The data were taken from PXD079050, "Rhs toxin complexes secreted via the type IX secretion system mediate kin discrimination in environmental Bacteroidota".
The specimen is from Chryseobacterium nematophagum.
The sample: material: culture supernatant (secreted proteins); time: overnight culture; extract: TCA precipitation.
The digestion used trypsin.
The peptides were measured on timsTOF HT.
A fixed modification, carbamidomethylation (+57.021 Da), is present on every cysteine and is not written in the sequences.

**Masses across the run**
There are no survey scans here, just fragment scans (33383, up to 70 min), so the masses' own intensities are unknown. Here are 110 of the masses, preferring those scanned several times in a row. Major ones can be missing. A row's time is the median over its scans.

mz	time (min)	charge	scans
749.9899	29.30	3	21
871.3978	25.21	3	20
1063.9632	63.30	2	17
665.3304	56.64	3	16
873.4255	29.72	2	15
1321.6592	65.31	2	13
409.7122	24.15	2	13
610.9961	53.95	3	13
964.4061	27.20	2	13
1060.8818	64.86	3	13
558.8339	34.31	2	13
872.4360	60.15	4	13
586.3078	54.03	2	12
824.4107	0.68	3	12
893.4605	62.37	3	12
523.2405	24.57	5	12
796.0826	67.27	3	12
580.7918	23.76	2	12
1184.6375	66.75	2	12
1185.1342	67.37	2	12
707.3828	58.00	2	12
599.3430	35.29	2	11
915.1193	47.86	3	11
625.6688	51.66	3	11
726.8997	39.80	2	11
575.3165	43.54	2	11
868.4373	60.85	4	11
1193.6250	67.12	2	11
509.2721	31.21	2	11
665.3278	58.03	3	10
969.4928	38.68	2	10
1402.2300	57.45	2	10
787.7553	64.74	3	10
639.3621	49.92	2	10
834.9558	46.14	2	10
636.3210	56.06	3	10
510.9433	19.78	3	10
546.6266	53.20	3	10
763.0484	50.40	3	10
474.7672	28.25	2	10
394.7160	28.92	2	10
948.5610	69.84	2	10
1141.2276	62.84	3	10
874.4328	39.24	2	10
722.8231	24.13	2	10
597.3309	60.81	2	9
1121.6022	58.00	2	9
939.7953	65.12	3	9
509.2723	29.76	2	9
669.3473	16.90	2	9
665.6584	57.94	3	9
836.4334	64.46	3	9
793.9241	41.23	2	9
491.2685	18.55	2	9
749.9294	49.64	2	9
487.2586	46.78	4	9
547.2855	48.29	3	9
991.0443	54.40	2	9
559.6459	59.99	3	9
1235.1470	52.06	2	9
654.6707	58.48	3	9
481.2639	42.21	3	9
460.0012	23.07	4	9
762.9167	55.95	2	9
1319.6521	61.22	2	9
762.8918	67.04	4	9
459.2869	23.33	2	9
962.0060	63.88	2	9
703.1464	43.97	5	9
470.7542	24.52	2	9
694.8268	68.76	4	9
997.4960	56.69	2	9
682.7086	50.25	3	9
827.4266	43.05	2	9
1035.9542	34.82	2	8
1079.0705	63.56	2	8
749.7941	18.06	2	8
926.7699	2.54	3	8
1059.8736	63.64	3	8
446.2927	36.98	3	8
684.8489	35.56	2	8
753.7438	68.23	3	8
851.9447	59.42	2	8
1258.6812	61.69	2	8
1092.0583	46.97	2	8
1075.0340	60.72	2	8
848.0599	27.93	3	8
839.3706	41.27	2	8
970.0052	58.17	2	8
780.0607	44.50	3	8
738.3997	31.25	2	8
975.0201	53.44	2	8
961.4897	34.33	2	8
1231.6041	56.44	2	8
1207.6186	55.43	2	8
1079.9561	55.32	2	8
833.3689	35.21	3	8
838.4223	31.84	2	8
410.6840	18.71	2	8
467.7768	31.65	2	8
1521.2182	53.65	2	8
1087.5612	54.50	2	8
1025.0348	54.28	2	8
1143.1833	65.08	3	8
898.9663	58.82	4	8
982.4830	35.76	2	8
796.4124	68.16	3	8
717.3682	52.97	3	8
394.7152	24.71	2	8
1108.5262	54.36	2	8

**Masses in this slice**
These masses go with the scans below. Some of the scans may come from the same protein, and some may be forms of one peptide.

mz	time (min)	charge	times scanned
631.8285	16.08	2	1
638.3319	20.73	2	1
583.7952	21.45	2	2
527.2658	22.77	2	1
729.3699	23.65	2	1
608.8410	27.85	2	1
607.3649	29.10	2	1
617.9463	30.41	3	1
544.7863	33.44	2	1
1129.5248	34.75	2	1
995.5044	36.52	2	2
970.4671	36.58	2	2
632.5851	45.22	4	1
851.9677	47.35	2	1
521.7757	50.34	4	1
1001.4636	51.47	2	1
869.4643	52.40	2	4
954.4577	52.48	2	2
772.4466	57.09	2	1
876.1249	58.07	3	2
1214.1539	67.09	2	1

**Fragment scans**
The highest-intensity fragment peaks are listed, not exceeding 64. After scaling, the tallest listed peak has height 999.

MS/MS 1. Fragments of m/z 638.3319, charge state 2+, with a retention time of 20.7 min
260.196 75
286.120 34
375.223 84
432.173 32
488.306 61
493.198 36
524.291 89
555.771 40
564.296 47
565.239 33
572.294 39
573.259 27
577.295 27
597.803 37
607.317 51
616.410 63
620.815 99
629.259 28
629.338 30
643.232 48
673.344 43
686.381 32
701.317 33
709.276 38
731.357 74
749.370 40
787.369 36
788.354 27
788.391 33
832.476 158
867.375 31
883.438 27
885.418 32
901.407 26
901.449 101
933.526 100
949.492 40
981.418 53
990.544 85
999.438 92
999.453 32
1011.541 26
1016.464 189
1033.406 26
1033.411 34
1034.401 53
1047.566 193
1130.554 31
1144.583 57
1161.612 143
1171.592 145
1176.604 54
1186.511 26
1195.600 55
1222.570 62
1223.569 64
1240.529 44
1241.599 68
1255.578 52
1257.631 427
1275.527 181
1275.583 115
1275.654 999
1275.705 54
Plausible peptides:
#1 NNGGTSEKIDLK, very strong
Explained peaks:
y2+: 260.196
y3+: 375.223
y4+: 488.306
y10++: 524.291
y5+: 616.410
b7-NH3+: 643.232
b8+: 788.354
y7+: 832.476
b9-H2O+: 883.438
b9+: 901.449
y8+: 933.526
y9+: 990.544
b10-NH3+: 999.438
b10+: 1016.464
y10+: 1047.566
y11-NH3+: 1144.583
y11+: 1161.612
prec+: 1275.654

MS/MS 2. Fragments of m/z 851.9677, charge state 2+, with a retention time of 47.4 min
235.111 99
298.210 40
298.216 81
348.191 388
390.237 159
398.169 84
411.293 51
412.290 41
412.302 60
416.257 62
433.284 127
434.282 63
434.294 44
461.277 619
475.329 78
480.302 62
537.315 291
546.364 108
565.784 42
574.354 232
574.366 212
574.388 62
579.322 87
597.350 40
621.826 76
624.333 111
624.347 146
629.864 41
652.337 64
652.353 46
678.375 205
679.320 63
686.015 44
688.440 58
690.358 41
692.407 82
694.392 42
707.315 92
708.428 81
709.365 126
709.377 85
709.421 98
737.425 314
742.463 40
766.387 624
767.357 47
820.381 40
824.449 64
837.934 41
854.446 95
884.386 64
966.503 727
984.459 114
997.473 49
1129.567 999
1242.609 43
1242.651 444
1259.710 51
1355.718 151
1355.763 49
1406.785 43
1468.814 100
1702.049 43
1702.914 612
Plausible peptides:
#1 YAILLYLSGGDGPHVK, very strong
Explained peaks:
b2+: 235.111
internal AIL: 298.216
b3+: 348.191
internal LLY: 390.237
a4+: 433.284
b4+: 461.277
y4+: 480.302
y5+: 537.315
a5+: 546.364
b5+: 574.366
y12++: 621.826
y6+: 652.337
y13++: 678.375
y7+: 709.365
b6+: 737.425
y8+: 766.387
y10+: 966.503
y11+: 1129.567
y12+: 1242.651
y13+: 1355.718
y14+: 1468.814
prec+: 1702.914

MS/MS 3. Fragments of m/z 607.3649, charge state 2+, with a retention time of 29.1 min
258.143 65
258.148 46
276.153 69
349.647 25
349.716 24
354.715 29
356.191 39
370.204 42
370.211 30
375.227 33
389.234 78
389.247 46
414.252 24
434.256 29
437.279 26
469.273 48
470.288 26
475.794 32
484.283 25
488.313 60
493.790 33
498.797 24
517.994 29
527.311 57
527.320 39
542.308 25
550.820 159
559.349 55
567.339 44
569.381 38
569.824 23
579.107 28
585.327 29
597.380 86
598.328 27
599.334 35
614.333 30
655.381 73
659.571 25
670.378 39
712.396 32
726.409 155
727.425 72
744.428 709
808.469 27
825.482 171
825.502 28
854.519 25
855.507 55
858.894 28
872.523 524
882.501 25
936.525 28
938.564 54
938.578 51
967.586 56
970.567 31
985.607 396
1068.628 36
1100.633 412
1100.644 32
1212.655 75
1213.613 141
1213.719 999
Plausible peptides:
#1 IDLKGQAVLEK, very strong
Explained peaks:
y2-H2O+: 258.143
y2+: 276.153
internal GQAV: 356.191
y3+: 389.234
b4+: 470.288
y4+: 488.313
b5+: 527.320
y5-NH3+: 542.308
y10++: 550.820
y5+: 559.349
b6+: 655.381
y6-NH3+: 670.378
b7+: 726.409
y7+: 744.428
b8-NH3+: 808.469
b8+: 825.482
y8-H2O+: 854.519
y8-NH3+: 855.507
y8+: 872.523
b9+: 938.564
y9-H2O+: 967.586
y9+: 985.607
y10+: 1100.633
prec+: 1213.719

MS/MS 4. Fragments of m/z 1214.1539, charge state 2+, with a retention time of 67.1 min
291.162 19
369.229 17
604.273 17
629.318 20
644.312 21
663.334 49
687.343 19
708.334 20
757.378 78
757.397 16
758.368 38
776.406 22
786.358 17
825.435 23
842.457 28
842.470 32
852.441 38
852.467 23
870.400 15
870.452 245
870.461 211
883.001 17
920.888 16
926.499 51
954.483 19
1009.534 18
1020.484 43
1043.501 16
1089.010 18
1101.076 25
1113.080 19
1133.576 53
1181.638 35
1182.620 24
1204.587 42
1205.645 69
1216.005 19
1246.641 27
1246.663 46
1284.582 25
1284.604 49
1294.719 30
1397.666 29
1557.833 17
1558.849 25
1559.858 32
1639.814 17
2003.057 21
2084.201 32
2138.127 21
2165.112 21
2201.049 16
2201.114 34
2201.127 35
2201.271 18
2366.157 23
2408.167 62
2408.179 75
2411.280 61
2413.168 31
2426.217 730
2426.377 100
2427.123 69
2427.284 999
Plausible peptides:
#1 IIAESDQLPTLILDEIDTGVSGK, strong
Explained peaks:
y3+: 291.162
b6+: 629.318
y7+: 663.334
b7+: 757.378
y8+: 776.406
b8-H2O+: 852.441
b8+: 870.461
y10+: 1020.484
y21++: 1101.076
y11+: 1133.576
b11+: 1181.638
prec-NH3++: 1205.645
y12+: 1246.663
b12+: 1294.719
y15+: 1557.833
y15+ M+1: 1558.849
y15+ M+2: 1559.858
y21+: 2201.114
prec+: 2427.284

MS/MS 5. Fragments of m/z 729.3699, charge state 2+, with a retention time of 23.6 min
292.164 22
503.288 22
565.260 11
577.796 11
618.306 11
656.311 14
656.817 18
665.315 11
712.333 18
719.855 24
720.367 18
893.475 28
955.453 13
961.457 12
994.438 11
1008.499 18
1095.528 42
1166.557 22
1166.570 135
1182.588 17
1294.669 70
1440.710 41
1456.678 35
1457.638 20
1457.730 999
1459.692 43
Plausible peptides:
#1 YKASDFKDNLEK, very strong
Explained peaks:
b2+: 292.164
y4+: 503.288
b5+: 565.260
y5+: 618.306
b11++: 656.311
b11++ M+1: 656.817
b6+: 712.333
prec-H2O++: 720.367
y7+: 893.475
b8+: 955.453
y8+: 1008.499
y9+: 1095.528
y10+: 1166.570
b10+: 1182.588
y11+: 1294.669
prec+: 1457.730

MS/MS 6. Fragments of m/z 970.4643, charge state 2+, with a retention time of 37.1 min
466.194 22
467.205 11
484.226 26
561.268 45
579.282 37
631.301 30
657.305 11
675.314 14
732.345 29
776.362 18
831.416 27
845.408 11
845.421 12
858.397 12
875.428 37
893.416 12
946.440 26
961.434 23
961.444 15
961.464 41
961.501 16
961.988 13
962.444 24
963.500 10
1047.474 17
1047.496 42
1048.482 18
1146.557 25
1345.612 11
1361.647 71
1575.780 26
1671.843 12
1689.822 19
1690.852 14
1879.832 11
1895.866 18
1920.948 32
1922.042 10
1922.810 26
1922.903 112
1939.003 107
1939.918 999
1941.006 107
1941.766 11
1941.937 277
Plausible peptides:
#1 SYNTINTVTDVTFHDGR, very strong
Explained peaks:
b4+: 466.194
y4-NH3+: 467.205
y4+: 484.226
b5-H2O+: 561.268
b5+: 579.282
y5+: 631.301
b6-H2O+: 675.314
y6+: 732.345
b7-H2O+: 776.362
y7+: 831.416
y15++: 845.408
b8-H2O+: 875.428
y8+: 946.440
prec-H2O++: 961.464
y9+: 1047.496
y10+: 1146.557
y12+: 1361.647
y14+: 1575.780
y15+: 1689.822
prec+: 1939.918

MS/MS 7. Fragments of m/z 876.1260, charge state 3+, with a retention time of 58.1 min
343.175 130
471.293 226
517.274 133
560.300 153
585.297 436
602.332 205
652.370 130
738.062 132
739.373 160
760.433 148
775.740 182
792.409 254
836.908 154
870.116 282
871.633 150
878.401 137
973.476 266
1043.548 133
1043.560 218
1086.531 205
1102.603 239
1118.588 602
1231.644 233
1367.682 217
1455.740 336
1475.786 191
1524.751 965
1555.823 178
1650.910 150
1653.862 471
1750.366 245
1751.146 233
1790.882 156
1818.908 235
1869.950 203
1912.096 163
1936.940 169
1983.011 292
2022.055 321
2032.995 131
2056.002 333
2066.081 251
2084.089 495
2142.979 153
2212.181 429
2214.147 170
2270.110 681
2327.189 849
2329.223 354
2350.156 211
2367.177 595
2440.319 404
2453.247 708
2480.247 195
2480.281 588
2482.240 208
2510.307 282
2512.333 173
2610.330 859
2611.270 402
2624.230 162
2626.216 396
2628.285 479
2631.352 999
Plausible peptides:
#1 DAIDKTITDVVSHEFFHTVNPLK, very strong
Explained peaks:
y4+: 471.293
prec-H2O+++: 870.116
b9+: 973.476
y9+: 1102.603
y10+: 1231.644
y12+: 1455.740
b14+: 1524.751
y14+: 1653.862
b16+: 1818.908
y16+: 1869.950
y17+: 1983.011
y18-H2O+: 2066.081
y18+: 2084.089
y19+: 2212.181
b20+: 2270.110
y20+: 2327.189
b21-NH3+: 2350.156
b21+: 2367.177
y21+: 2440.319
b22+: 2480.247

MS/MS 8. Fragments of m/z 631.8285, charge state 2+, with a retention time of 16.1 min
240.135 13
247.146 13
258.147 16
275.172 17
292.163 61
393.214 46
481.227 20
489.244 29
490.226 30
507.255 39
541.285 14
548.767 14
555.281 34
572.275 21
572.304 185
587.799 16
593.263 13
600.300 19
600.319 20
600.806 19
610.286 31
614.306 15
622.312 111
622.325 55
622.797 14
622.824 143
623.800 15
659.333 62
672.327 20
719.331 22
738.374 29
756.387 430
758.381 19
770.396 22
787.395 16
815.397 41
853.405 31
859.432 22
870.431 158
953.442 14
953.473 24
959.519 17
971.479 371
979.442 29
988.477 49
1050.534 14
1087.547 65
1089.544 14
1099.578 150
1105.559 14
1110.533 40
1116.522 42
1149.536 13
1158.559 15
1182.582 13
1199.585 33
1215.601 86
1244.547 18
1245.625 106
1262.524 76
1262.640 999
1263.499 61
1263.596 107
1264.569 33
Plausible peptides:
#1 YKTNPSPAEQK, very strong
Explained peaks:
y2-NH3+: 258.147
y2+: 275.172
b2+: 292.163
b3+: 393.214
b4-H2O+: 489.244
b4-NH3+: 490.226
b4+: 507.255
y10-H2O++: 541.285
y5-NH3+: 555.281
y5+: 572.304
internal PSPAEQ: 610.286
prec-H2O++: 622.824
y6+: 659.333
y7-H2O+: 738.374
y7+: 756.387
y8-NH3+: 853.405
b8+: 859.432
y8+: 870.431
y9-H2O+: 953.473
y9+: 971.479
b9+: 988.477
y10+: 1099.578
b10+: 1116.522
prec+: 1262.640

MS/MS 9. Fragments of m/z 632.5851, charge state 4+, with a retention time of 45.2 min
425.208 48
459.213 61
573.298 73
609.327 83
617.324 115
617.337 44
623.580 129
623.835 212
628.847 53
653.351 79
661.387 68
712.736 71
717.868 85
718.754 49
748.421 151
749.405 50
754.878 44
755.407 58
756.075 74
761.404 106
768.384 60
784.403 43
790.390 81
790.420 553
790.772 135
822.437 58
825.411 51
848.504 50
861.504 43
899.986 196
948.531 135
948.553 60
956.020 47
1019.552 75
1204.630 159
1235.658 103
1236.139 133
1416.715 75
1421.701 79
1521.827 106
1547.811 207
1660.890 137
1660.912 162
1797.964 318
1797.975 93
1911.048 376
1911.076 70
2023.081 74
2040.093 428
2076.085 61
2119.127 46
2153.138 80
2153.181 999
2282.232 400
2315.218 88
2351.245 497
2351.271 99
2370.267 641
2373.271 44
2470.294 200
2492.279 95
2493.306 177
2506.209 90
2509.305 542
Plausible peptides:
#1 GTSELEIHLIEVEESISKKEEK, very strong
Explained peaks:
b8-H2O++: 425.208
y11++: 653.351
y5+: 661.387
y12++: 717.868
y6+: 748.421
y19+++: 761.404
b14++: 790.390
y20+++: 790.420
y14-NH3++: 822.437
y7+: 861.504
y8+: 948.531
y16++: 956.020
b11-H2O+: 1204.630
y21++: 1235.658
y12-H2O+: 1416.715
y13+: 1547.811
y14+: 1660.890
y15+: 1797.964
y16+: 1911.048
y17-NH3+: 2023.081
y17+: 2040.093
y18+: 2153.181
y19+: 2282.232
y20-H2O+: 2351.245
y21+: 2470.294

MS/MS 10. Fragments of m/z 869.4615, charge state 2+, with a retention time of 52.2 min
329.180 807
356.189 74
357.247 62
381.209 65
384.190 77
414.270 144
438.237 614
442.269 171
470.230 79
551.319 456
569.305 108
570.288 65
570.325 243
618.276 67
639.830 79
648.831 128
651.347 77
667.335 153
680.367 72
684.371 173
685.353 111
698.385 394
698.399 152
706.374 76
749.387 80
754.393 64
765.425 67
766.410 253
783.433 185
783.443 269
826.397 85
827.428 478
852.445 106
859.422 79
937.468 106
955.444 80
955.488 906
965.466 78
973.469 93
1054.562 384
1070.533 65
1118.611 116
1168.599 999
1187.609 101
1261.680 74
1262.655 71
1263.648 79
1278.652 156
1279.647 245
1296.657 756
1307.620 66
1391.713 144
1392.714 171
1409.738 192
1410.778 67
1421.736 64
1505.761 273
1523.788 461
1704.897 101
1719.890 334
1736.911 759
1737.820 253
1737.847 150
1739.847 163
Plausible peptides:
#1 TINIQNVQEFIGYAK, very strong
Explained peaks:
b3+: 329.180
y3+: 381.209
a4+: 414.270
y4+: 438.237
b4+: 442.269
y5+: 551.319
b5+: 570.325
y11-H2O++: 639.830
y11++: 648.831
b6-NH3+: 667.335
b6+: 684.371
y6+: 698.385
b7-H2O+: 765.425
b7-NH3+: 766.410
b7+: 783.433
y7+: 827.428
y8-H2O+: 937.468
y8+: 955.488
y9+: 1054.562
y10+: 1168.599
b10+: 1187.609
y11-H2O+: 1278.652
y11-NH3+: 1279.647
y11+: 1296.657
y12-H2O+: 1391.713
y12-NH3+: 1392.714
y12+: 1409.738
y13-H2O+: 1505.761
y13+: 1523.788

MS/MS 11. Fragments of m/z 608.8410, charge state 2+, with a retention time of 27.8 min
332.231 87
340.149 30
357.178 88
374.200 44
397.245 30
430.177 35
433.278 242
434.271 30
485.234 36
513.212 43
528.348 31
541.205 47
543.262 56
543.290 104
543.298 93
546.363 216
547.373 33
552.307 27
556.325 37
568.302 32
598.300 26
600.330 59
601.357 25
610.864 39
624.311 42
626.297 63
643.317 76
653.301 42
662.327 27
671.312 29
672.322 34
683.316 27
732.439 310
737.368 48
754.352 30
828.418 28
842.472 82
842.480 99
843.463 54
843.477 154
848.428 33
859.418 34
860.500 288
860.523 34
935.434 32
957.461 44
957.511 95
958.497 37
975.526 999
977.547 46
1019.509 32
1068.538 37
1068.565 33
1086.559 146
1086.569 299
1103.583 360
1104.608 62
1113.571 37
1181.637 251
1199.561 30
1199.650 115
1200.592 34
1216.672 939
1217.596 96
Plausible peptides:
#1 LQDQWLTGKK, very strong
Explained peaks:
y3+: 332.231
b3-NH3+: 340.149
b3+: 357.178
y4+: 433.278
b4+: 485.234
y5-H2O+: 528.348
y9-H2O++: 543.290
y5+: 546.363
prec-NH3++: 600.330
a5+: 643.317
b5-H2O+: 653.301
b5+: 671.312
y6+: 732.439
y7-H2O+: 842.480
y7-NH3+: 843.477
y7+: 860.500
y8-H2O+: 957.511
y8-NH3+: 958.497
y8+: 975.526
y9-NH3+: 1086.559
y9+: 1103.583
prec+: 1216.672

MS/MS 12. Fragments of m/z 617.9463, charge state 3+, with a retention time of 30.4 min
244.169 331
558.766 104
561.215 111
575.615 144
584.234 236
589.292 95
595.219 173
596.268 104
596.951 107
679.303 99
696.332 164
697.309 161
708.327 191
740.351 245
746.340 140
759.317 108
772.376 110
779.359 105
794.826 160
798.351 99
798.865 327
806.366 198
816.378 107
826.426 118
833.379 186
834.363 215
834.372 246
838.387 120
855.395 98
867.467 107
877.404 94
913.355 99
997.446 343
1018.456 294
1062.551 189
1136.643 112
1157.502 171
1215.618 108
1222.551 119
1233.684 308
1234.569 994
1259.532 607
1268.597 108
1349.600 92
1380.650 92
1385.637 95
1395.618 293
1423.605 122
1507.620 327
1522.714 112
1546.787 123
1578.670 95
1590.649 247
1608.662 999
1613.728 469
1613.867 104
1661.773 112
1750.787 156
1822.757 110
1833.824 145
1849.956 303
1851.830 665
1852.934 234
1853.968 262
Plausible peptides:
#1 THSEEIHYFDYADPK, very strong
Explained peaks:
y2+: 244.169
b5+: 584.234
b6-H2O+: 679.303
b6+: 697.309
y6+: 708.327
y13-H2O++: 798.351
y13-NH3++: 798.865
b7-H2O+: 816.378
b7+: 834.372
y7+: 855.395
b8+: 997.446
y8+: 1018.456
b10+: 1259.532
y10+: 1268.597
b13-H2O+: 1590.649
b13+: 1608.662
y13+: 1613.728
y14+: 1750.787
prec+: 1851.830

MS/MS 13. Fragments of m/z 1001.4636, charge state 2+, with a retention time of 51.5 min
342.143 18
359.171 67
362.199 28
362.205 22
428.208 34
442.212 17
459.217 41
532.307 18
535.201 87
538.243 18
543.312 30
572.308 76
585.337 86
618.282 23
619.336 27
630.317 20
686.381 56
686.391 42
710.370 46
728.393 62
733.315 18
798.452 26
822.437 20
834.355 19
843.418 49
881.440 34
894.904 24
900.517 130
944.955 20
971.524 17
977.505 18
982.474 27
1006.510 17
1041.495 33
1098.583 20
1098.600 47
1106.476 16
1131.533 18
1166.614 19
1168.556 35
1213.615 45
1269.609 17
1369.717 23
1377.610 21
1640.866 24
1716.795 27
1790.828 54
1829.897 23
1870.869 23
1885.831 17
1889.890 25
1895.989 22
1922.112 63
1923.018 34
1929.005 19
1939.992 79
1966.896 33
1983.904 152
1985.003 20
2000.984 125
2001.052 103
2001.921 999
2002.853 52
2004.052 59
Plausible peptides:
#1 NPFTGTDTWTDFSGIASGK, strong
Explained peaks:
b3-NH3+: 342.143
b3+: 359.171
y4+: 362.205
b4-H2O+: 442.212
y6+: 532.307
b6+: 618.282
y7+: 619.336
b7+: 733.315
b8+: 834.355
y9+: 881.440
y10+: 982.474
y11+: 1168.556
y12+: 1269.609
y17+: 1790.828
y18-NH3+: 1870.869
prec+: 2001.921

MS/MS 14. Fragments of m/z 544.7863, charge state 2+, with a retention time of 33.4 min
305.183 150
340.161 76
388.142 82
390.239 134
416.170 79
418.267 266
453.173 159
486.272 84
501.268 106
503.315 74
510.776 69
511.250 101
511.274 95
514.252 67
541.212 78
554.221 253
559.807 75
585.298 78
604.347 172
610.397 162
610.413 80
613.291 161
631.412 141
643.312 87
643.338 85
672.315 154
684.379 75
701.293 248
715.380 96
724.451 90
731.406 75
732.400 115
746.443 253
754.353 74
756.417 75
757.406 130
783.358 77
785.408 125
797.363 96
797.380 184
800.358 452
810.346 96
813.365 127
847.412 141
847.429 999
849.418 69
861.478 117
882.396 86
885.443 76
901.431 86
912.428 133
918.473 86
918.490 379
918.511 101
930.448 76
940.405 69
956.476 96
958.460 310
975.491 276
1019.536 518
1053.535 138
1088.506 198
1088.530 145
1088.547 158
Relative to scan 11, this peptide measures about 128.11 Da lighter. Shifted by that mass: scan 11's y7+ to 732.400 (y6+ here), y8+ to 847.429 (y7+ here), y9+ to 975.491 (y8+ here).
Plausible peptides:
#1 LQDQWLTGK, strong
Explained peaks:
y3+: 305.183
y4+: 418.267
y5+: 604.347
y6-NH3+: 715.380
y6+: 732.400
y7+: 847.429
b7+: 885.443
y8-NH3+: 958.460
y8+: 975.491

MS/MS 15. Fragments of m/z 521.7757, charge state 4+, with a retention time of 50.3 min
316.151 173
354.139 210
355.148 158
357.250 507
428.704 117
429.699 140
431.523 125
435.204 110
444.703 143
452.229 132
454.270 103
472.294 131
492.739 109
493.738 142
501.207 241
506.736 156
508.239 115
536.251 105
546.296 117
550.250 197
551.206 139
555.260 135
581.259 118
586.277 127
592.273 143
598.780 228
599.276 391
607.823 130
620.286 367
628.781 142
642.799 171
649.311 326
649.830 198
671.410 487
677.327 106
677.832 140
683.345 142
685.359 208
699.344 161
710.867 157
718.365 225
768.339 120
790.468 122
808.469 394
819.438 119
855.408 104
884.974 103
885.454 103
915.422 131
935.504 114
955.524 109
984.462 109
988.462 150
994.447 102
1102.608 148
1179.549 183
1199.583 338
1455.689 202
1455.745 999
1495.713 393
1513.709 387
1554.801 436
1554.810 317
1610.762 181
Plausible peptides:
#1 TITDVVSHEFFHTVNPLK, strong
Explained peaks:
internal TDV: 316.151
internal SHE: 354.139
y3+: 357.250
internal HTVN: 452.229
y4-NH3+: 454.270
internal SHEF: 501.207
y6+: 671.410
y7+: 808.469
y9+: 1102.608
y12+: 1455.745
y13+: 1554.810

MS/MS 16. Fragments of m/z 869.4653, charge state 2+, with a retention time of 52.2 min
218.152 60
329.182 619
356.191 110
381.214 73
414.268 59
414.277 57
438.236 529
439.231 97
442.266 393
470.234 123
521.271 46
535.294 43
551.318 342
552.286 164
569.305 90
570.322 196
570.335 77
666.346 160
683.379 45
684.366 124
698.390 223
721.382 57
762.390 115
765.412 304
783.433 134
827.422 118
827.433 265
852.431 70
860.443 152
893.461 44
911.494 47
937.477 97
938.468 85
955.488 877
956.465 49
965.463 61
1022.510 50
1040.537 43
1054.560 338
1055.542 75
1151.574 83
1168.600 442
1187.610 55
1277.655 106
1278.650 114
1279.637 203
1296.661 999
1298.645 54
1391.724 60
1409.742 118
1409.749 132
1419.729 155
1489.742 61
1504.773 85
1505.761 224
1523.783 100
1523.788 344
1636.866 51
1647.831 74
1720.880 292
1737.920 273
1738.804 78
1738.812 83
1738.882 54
Same precursor as scan 10 and at about the same time. Recurring here: scan 10's y6+, y7+, y8+, y9+, y10+, y11+, y12+ and y13+.
Plausible peptides:
#1 TINIQNVQEFIGYAK, very strong
Explained peaks:
y2+: 218.152
b3+: 329.182
internal NIQ: 356.191
y3+: 381.214
a4+: 414.268
y4+: 438.236
b4+: 442.266
internal NIQN: 470.234
y5+: 551.318
b5+: 570.322
b6+: 684.366
y6+: 698.390
y13++: 762.390
b7+: 783.433
y7+: 827.433
b8+: 911.494
y8-H2O+: 937.477
y8-NH3+: 938.468
y8+: 955.488
b9+: 1040.537
y9+: 1054.560
y10-NH3+: 1151.574
y10+: 1168.600
b10+: 1187.610
y11-H2O+: 1278.650
y11-NH3+: 1279.637
y11+: 1296.661
y12-H2O+: 1391.724
y12+: 1409.742
y13-H2O+: 1505.761
y13+: 1523.783
y14+: 1636.866
prec+: 1737.920

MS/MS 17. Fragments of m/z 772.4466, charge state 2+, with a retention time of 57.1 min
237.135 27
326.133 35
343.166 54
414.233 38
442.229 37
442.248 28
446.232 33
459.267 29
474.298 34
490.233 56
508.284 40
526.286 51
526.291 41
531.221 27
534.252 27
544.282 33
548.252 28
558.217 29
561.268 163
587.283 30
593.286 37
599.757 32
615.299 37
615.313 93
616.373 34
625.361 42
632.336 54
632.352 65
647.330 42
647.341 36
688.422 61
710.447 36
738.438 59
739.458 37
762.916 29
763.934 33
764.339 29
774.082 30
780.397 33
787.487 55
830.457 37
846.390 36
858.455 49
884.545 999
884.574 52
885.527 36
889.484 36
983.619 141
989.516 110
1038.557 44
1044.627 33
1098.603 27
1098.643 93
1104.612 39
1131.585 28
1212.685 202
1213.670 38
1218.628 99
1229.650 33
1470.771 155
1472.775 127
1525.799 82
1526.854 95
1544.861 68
Plausible peptides:
#1 AFINDVPVTLDVLK, very strong
Explained peaks:
internal INDV: 442.229
b4+: 446.232
y4+: 474.298
internal FIND: 490.233
internal PVTLD: 526.286
b5+: 561.268
internal PVTLDV: 625.361
y6+: 688.422
prec-NH3++: 763.934
y7+: 787.487
y8+: 884.545
y9+: 983.619
y10+: 1098.643
y11+: 1212.685

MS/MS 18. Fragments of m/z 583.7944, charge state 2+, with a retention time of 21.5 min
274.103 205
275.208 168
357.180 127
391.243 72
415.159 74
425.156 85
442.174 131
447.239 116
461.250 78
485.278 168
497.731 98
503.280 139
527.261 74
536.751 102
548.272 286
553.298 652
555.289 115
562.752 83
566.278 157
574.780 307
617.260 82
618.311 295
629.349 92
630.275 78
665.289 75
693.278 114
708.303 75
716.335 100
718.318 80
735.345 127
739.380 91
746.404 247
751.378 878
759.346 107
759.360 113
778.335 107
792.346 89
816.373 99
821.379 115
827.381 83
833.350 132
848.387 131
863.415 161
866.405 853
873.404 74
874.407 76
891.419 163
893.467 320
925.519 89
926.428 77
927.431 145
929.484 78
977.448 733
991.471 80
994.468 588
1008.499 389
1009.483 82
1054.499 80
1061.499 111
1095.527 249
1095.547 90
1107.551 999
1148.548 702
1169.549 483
Against scan 5, the neutral mass is about 291.15 Da lighter. Shared peaks include that scan's y4+, y5+, y7+, y8+ and y9+. Shifted by that mass: that scan's b5+ to 274.103 (b3+ here), b10+ to 891.419 (b8+ here).
Plausible peptides:
#1 ASDFKDNLEK, very strong
Explained peaks:
b3+: 274.103
y7++: 447.239
y4+: 503.280
y9++: 548.272
prec-H2O++: 574.780
y5+: 618.311
y6+: 746.404
b7+: 778.335
b8-H2O+: 873.404
b8-H2O+ M+1: 874.407
b8+: 891.419
y7+: 893.467
y8-NH3+: 991.471
y8+: 1008.499
y9+: 1095.527

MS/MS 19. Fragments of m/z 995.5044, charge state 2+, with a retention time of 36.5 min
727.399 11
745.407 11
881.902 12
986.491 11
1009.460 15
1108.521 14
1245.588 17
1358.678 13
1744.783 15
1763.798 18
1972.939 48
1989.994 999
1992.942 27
Plausible peptides:
#1 ATGTTSILHVDQDEYIAR, weak
Explained peaks:
b8-H2O+: 727.399
b8+: 745.407
prec-H2O++: 986.491
y8+: 1009.460
y9+: 1108.521
y10+: 1245.588
y11+: 1358.678
prec+: 1989.994

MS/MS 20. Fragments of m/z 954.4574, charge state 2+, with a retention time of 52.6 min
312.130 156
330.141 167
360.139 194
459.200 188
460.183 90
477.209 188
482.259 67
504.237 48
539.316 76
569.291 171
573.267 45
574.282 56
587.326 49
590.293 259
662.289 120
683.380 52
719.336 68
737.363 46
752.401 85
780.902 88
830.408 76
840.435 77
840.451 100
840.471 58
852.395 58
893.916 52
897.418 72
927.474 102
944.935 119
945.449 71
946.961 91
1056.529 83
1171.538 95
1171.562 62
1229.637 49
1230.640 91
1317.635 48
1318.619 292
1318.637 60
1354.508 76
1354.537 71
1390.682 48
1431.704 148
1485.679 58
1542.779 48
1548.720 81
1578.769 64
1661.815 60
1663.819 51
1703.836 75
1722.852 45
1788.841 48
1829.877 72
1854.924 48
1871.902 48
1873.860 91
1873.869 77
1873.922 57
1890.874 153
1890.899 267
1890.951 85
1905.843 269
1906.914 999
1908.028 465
Plausible peptides:
#1 NNTFIFDESSALSTFSK, very strong
Explained peaks:
b3-H2O+: 312.130
b3+: 330.141
b4-H2O+: 459.200
b4-NH3+: 460.183
b4+: 477.209
y4+: 482.259
y5+: 569.291
b5-NH3+: 573.267
b5+: 590.293
b6+: 737.363
y8+: 840.451
b7+: 852.395
y16++: 897.418
y9+: 927.474
prec-H2O++: 945.449
y10+: 1056.529
y11+: 1171.538
y12+: 1318.619
y13+: 1431.704
y14+: 1578.769
y15-H2O+: 1661.815

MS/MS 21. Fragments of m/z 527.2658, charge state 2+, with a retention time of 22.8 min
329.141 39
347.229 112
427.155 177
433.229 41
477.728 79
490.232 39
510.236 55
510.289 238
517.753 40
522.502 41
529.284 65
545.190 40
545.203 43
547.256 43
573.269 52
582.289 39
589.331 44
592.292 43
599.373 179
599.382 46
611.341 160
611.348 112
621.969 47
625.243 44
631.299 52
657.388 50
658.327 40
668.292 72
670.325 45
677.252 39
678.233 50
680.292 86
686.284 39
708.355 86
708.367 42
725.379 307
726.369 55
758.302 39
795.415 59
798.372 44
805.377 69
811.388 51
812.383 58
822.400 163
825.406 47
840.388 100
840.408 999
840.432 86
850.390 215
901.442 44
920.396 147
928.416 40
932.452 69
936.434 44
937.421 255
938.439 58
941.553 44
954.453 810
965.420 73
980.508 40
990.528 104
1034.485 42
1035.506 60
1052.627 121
Plausible peptides:
#1 VNDNTYSLK, very strong
Explained peaks:
b3+: 329.141
y3+: 347.229
y8++: 477.728
y4+: 510.289
y5+: 611.341
y6-NH3+: 708.355
y6+: 725.379
y7-H2O+: 822.400
y7+: 840.408
y8-H2O+: 936.434
y8-NH3+: 937.421
y8+: 954.453

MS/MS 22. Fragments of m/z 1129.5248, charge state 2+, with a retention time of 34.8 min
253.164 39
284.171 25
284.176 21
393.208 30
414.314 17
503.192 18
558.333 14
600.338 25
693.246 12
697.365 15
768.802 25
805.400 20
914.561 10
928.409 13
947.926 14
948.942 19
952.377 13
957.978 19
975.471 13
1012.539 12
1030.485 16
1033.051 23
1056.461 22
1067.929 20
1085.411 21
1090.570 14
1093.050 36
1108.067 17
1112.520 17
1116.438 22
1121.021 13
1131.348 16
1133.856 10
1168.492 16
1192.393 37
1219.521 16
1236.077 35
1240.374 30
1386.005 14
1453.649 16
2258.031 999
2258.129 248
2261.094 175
Plausible peptides:
#1 VTYLVNDSFDEEMDTSKHK, strong
Explained peaks:
y2+: 284.171
b5-H2O+: 558.333
y5+: 600.338
y6-H2O+: 697.365
b7+: 805.400
y16++: 947.926
y8+: 975.471
b18++: 1056.461
prec-NH3++: 1121.021
y10+: 1219.521
y12+: 1453.649
prec+: 2258.031

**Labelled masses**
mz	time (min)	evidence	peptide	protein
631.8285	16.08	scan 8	YKTNPSPAEQK	Peptidase M61 (A0A3M7LA91)
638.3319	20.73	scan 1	NNGGTSEKIDLK	Peptidase M61 (A0A3M7LA91)
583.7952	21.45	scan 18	ASDFKDNLEK	Peptidase M61 (A0A3M7LA91)
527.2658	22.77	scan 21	VNDNTYSLK	Peptidase M61 (A0A3M7LA91)
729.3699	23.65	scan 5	YKASDFKDNLEK	Peptidase M61 (A0A3M7LA91)
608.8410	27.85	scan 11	LQDQWLTGKK	Peptidase M61 (A0A3M7LA91)
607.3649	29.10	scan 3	IDLKGQAVLEK	Peptidase M61 (A0A3M7LA91)
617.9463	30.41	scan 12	THSEEIHYFDYADPK	Peptidase M61 (A0A3M7LA91)
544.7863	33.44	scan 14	LQDQWLTGK	Peptidase M61 (A0A3M7LA91)
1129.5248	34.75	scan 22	VTYLVNDSFDEEMDTSKHK	Peptidase M61 (A0A3M7LA91)
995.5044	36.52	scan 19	ATGTTSILHVDQDEYIAR (uncertain)	Alpha-amylase (A0A3M7LA46), if the peptide is right
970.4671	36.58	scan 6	SYNTINTVTDVTFHDGR	Alpha-amylase (A0A3M7LA46)
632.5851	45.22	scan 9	GTSELEIHLIEVEESISKKEEK	DNA repair protein RecN (A0A3M7LGH7)
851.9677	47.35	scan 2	YAILLYLSGGDGPHVK	Peptidase M61 (A0A3M7LA91)
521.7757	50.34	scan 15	TITDVVSHEFFHTVNPLK	Peptidase M61 (A0A3M7LA91)
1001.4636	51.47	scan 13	NPFTGTDTWTDFSGIASGK	Alpha-amylase (A0A3M7LA46)
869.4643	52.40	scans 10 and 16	TINIQNVQEFIGYAK	Peptidase M61 (A0A3M7LA91)
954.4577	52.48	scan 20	NNTFIFDESSALSTFSK	Peptidase M61 (A0A3M7LA91)
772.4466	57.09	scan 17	AFINDVPVTLDVLK	DNA repair protein RecN (A0A3M7LGH7)
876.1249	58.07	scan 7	DAIDKTITDVVSHEFFHTVNPLK	Peptidase M61 (A0A3M7LA91)
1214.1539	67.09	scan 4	IIAESDQLPTLILDEIDTGVSGK	DNA repair protein RecN (A0A3M7LGH7)

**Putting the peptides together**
- Scans 1, 2, 3, 5, 7, 8, 10, 11, 12, 14, 15, 16, 18, 20, 21 and 22: 15 peptides of Peptidase M61 (D1632_12180, A0A3M7LA91). These scans cover residues 88-96, 104-122, 226-237, 255-270, 292-329, 510-526, 543-557, 572-590 and 598-618 of its 618 residues.
- Scans 4, 9 and 17: 3 peptides of DNA repair protein RecN (D1632_01265, A0A3M7LGH7). These scans cover residues 103-116, 333-354 and 443-465 of its 549 residues.
- Scans 6 and 13: 2 peptides of Alpha-amylase (D1632_16095, A0A3M7LA46). These scans cover residues 35-51 and 181-199 of its 480 residues. Scan 19 may belong here too.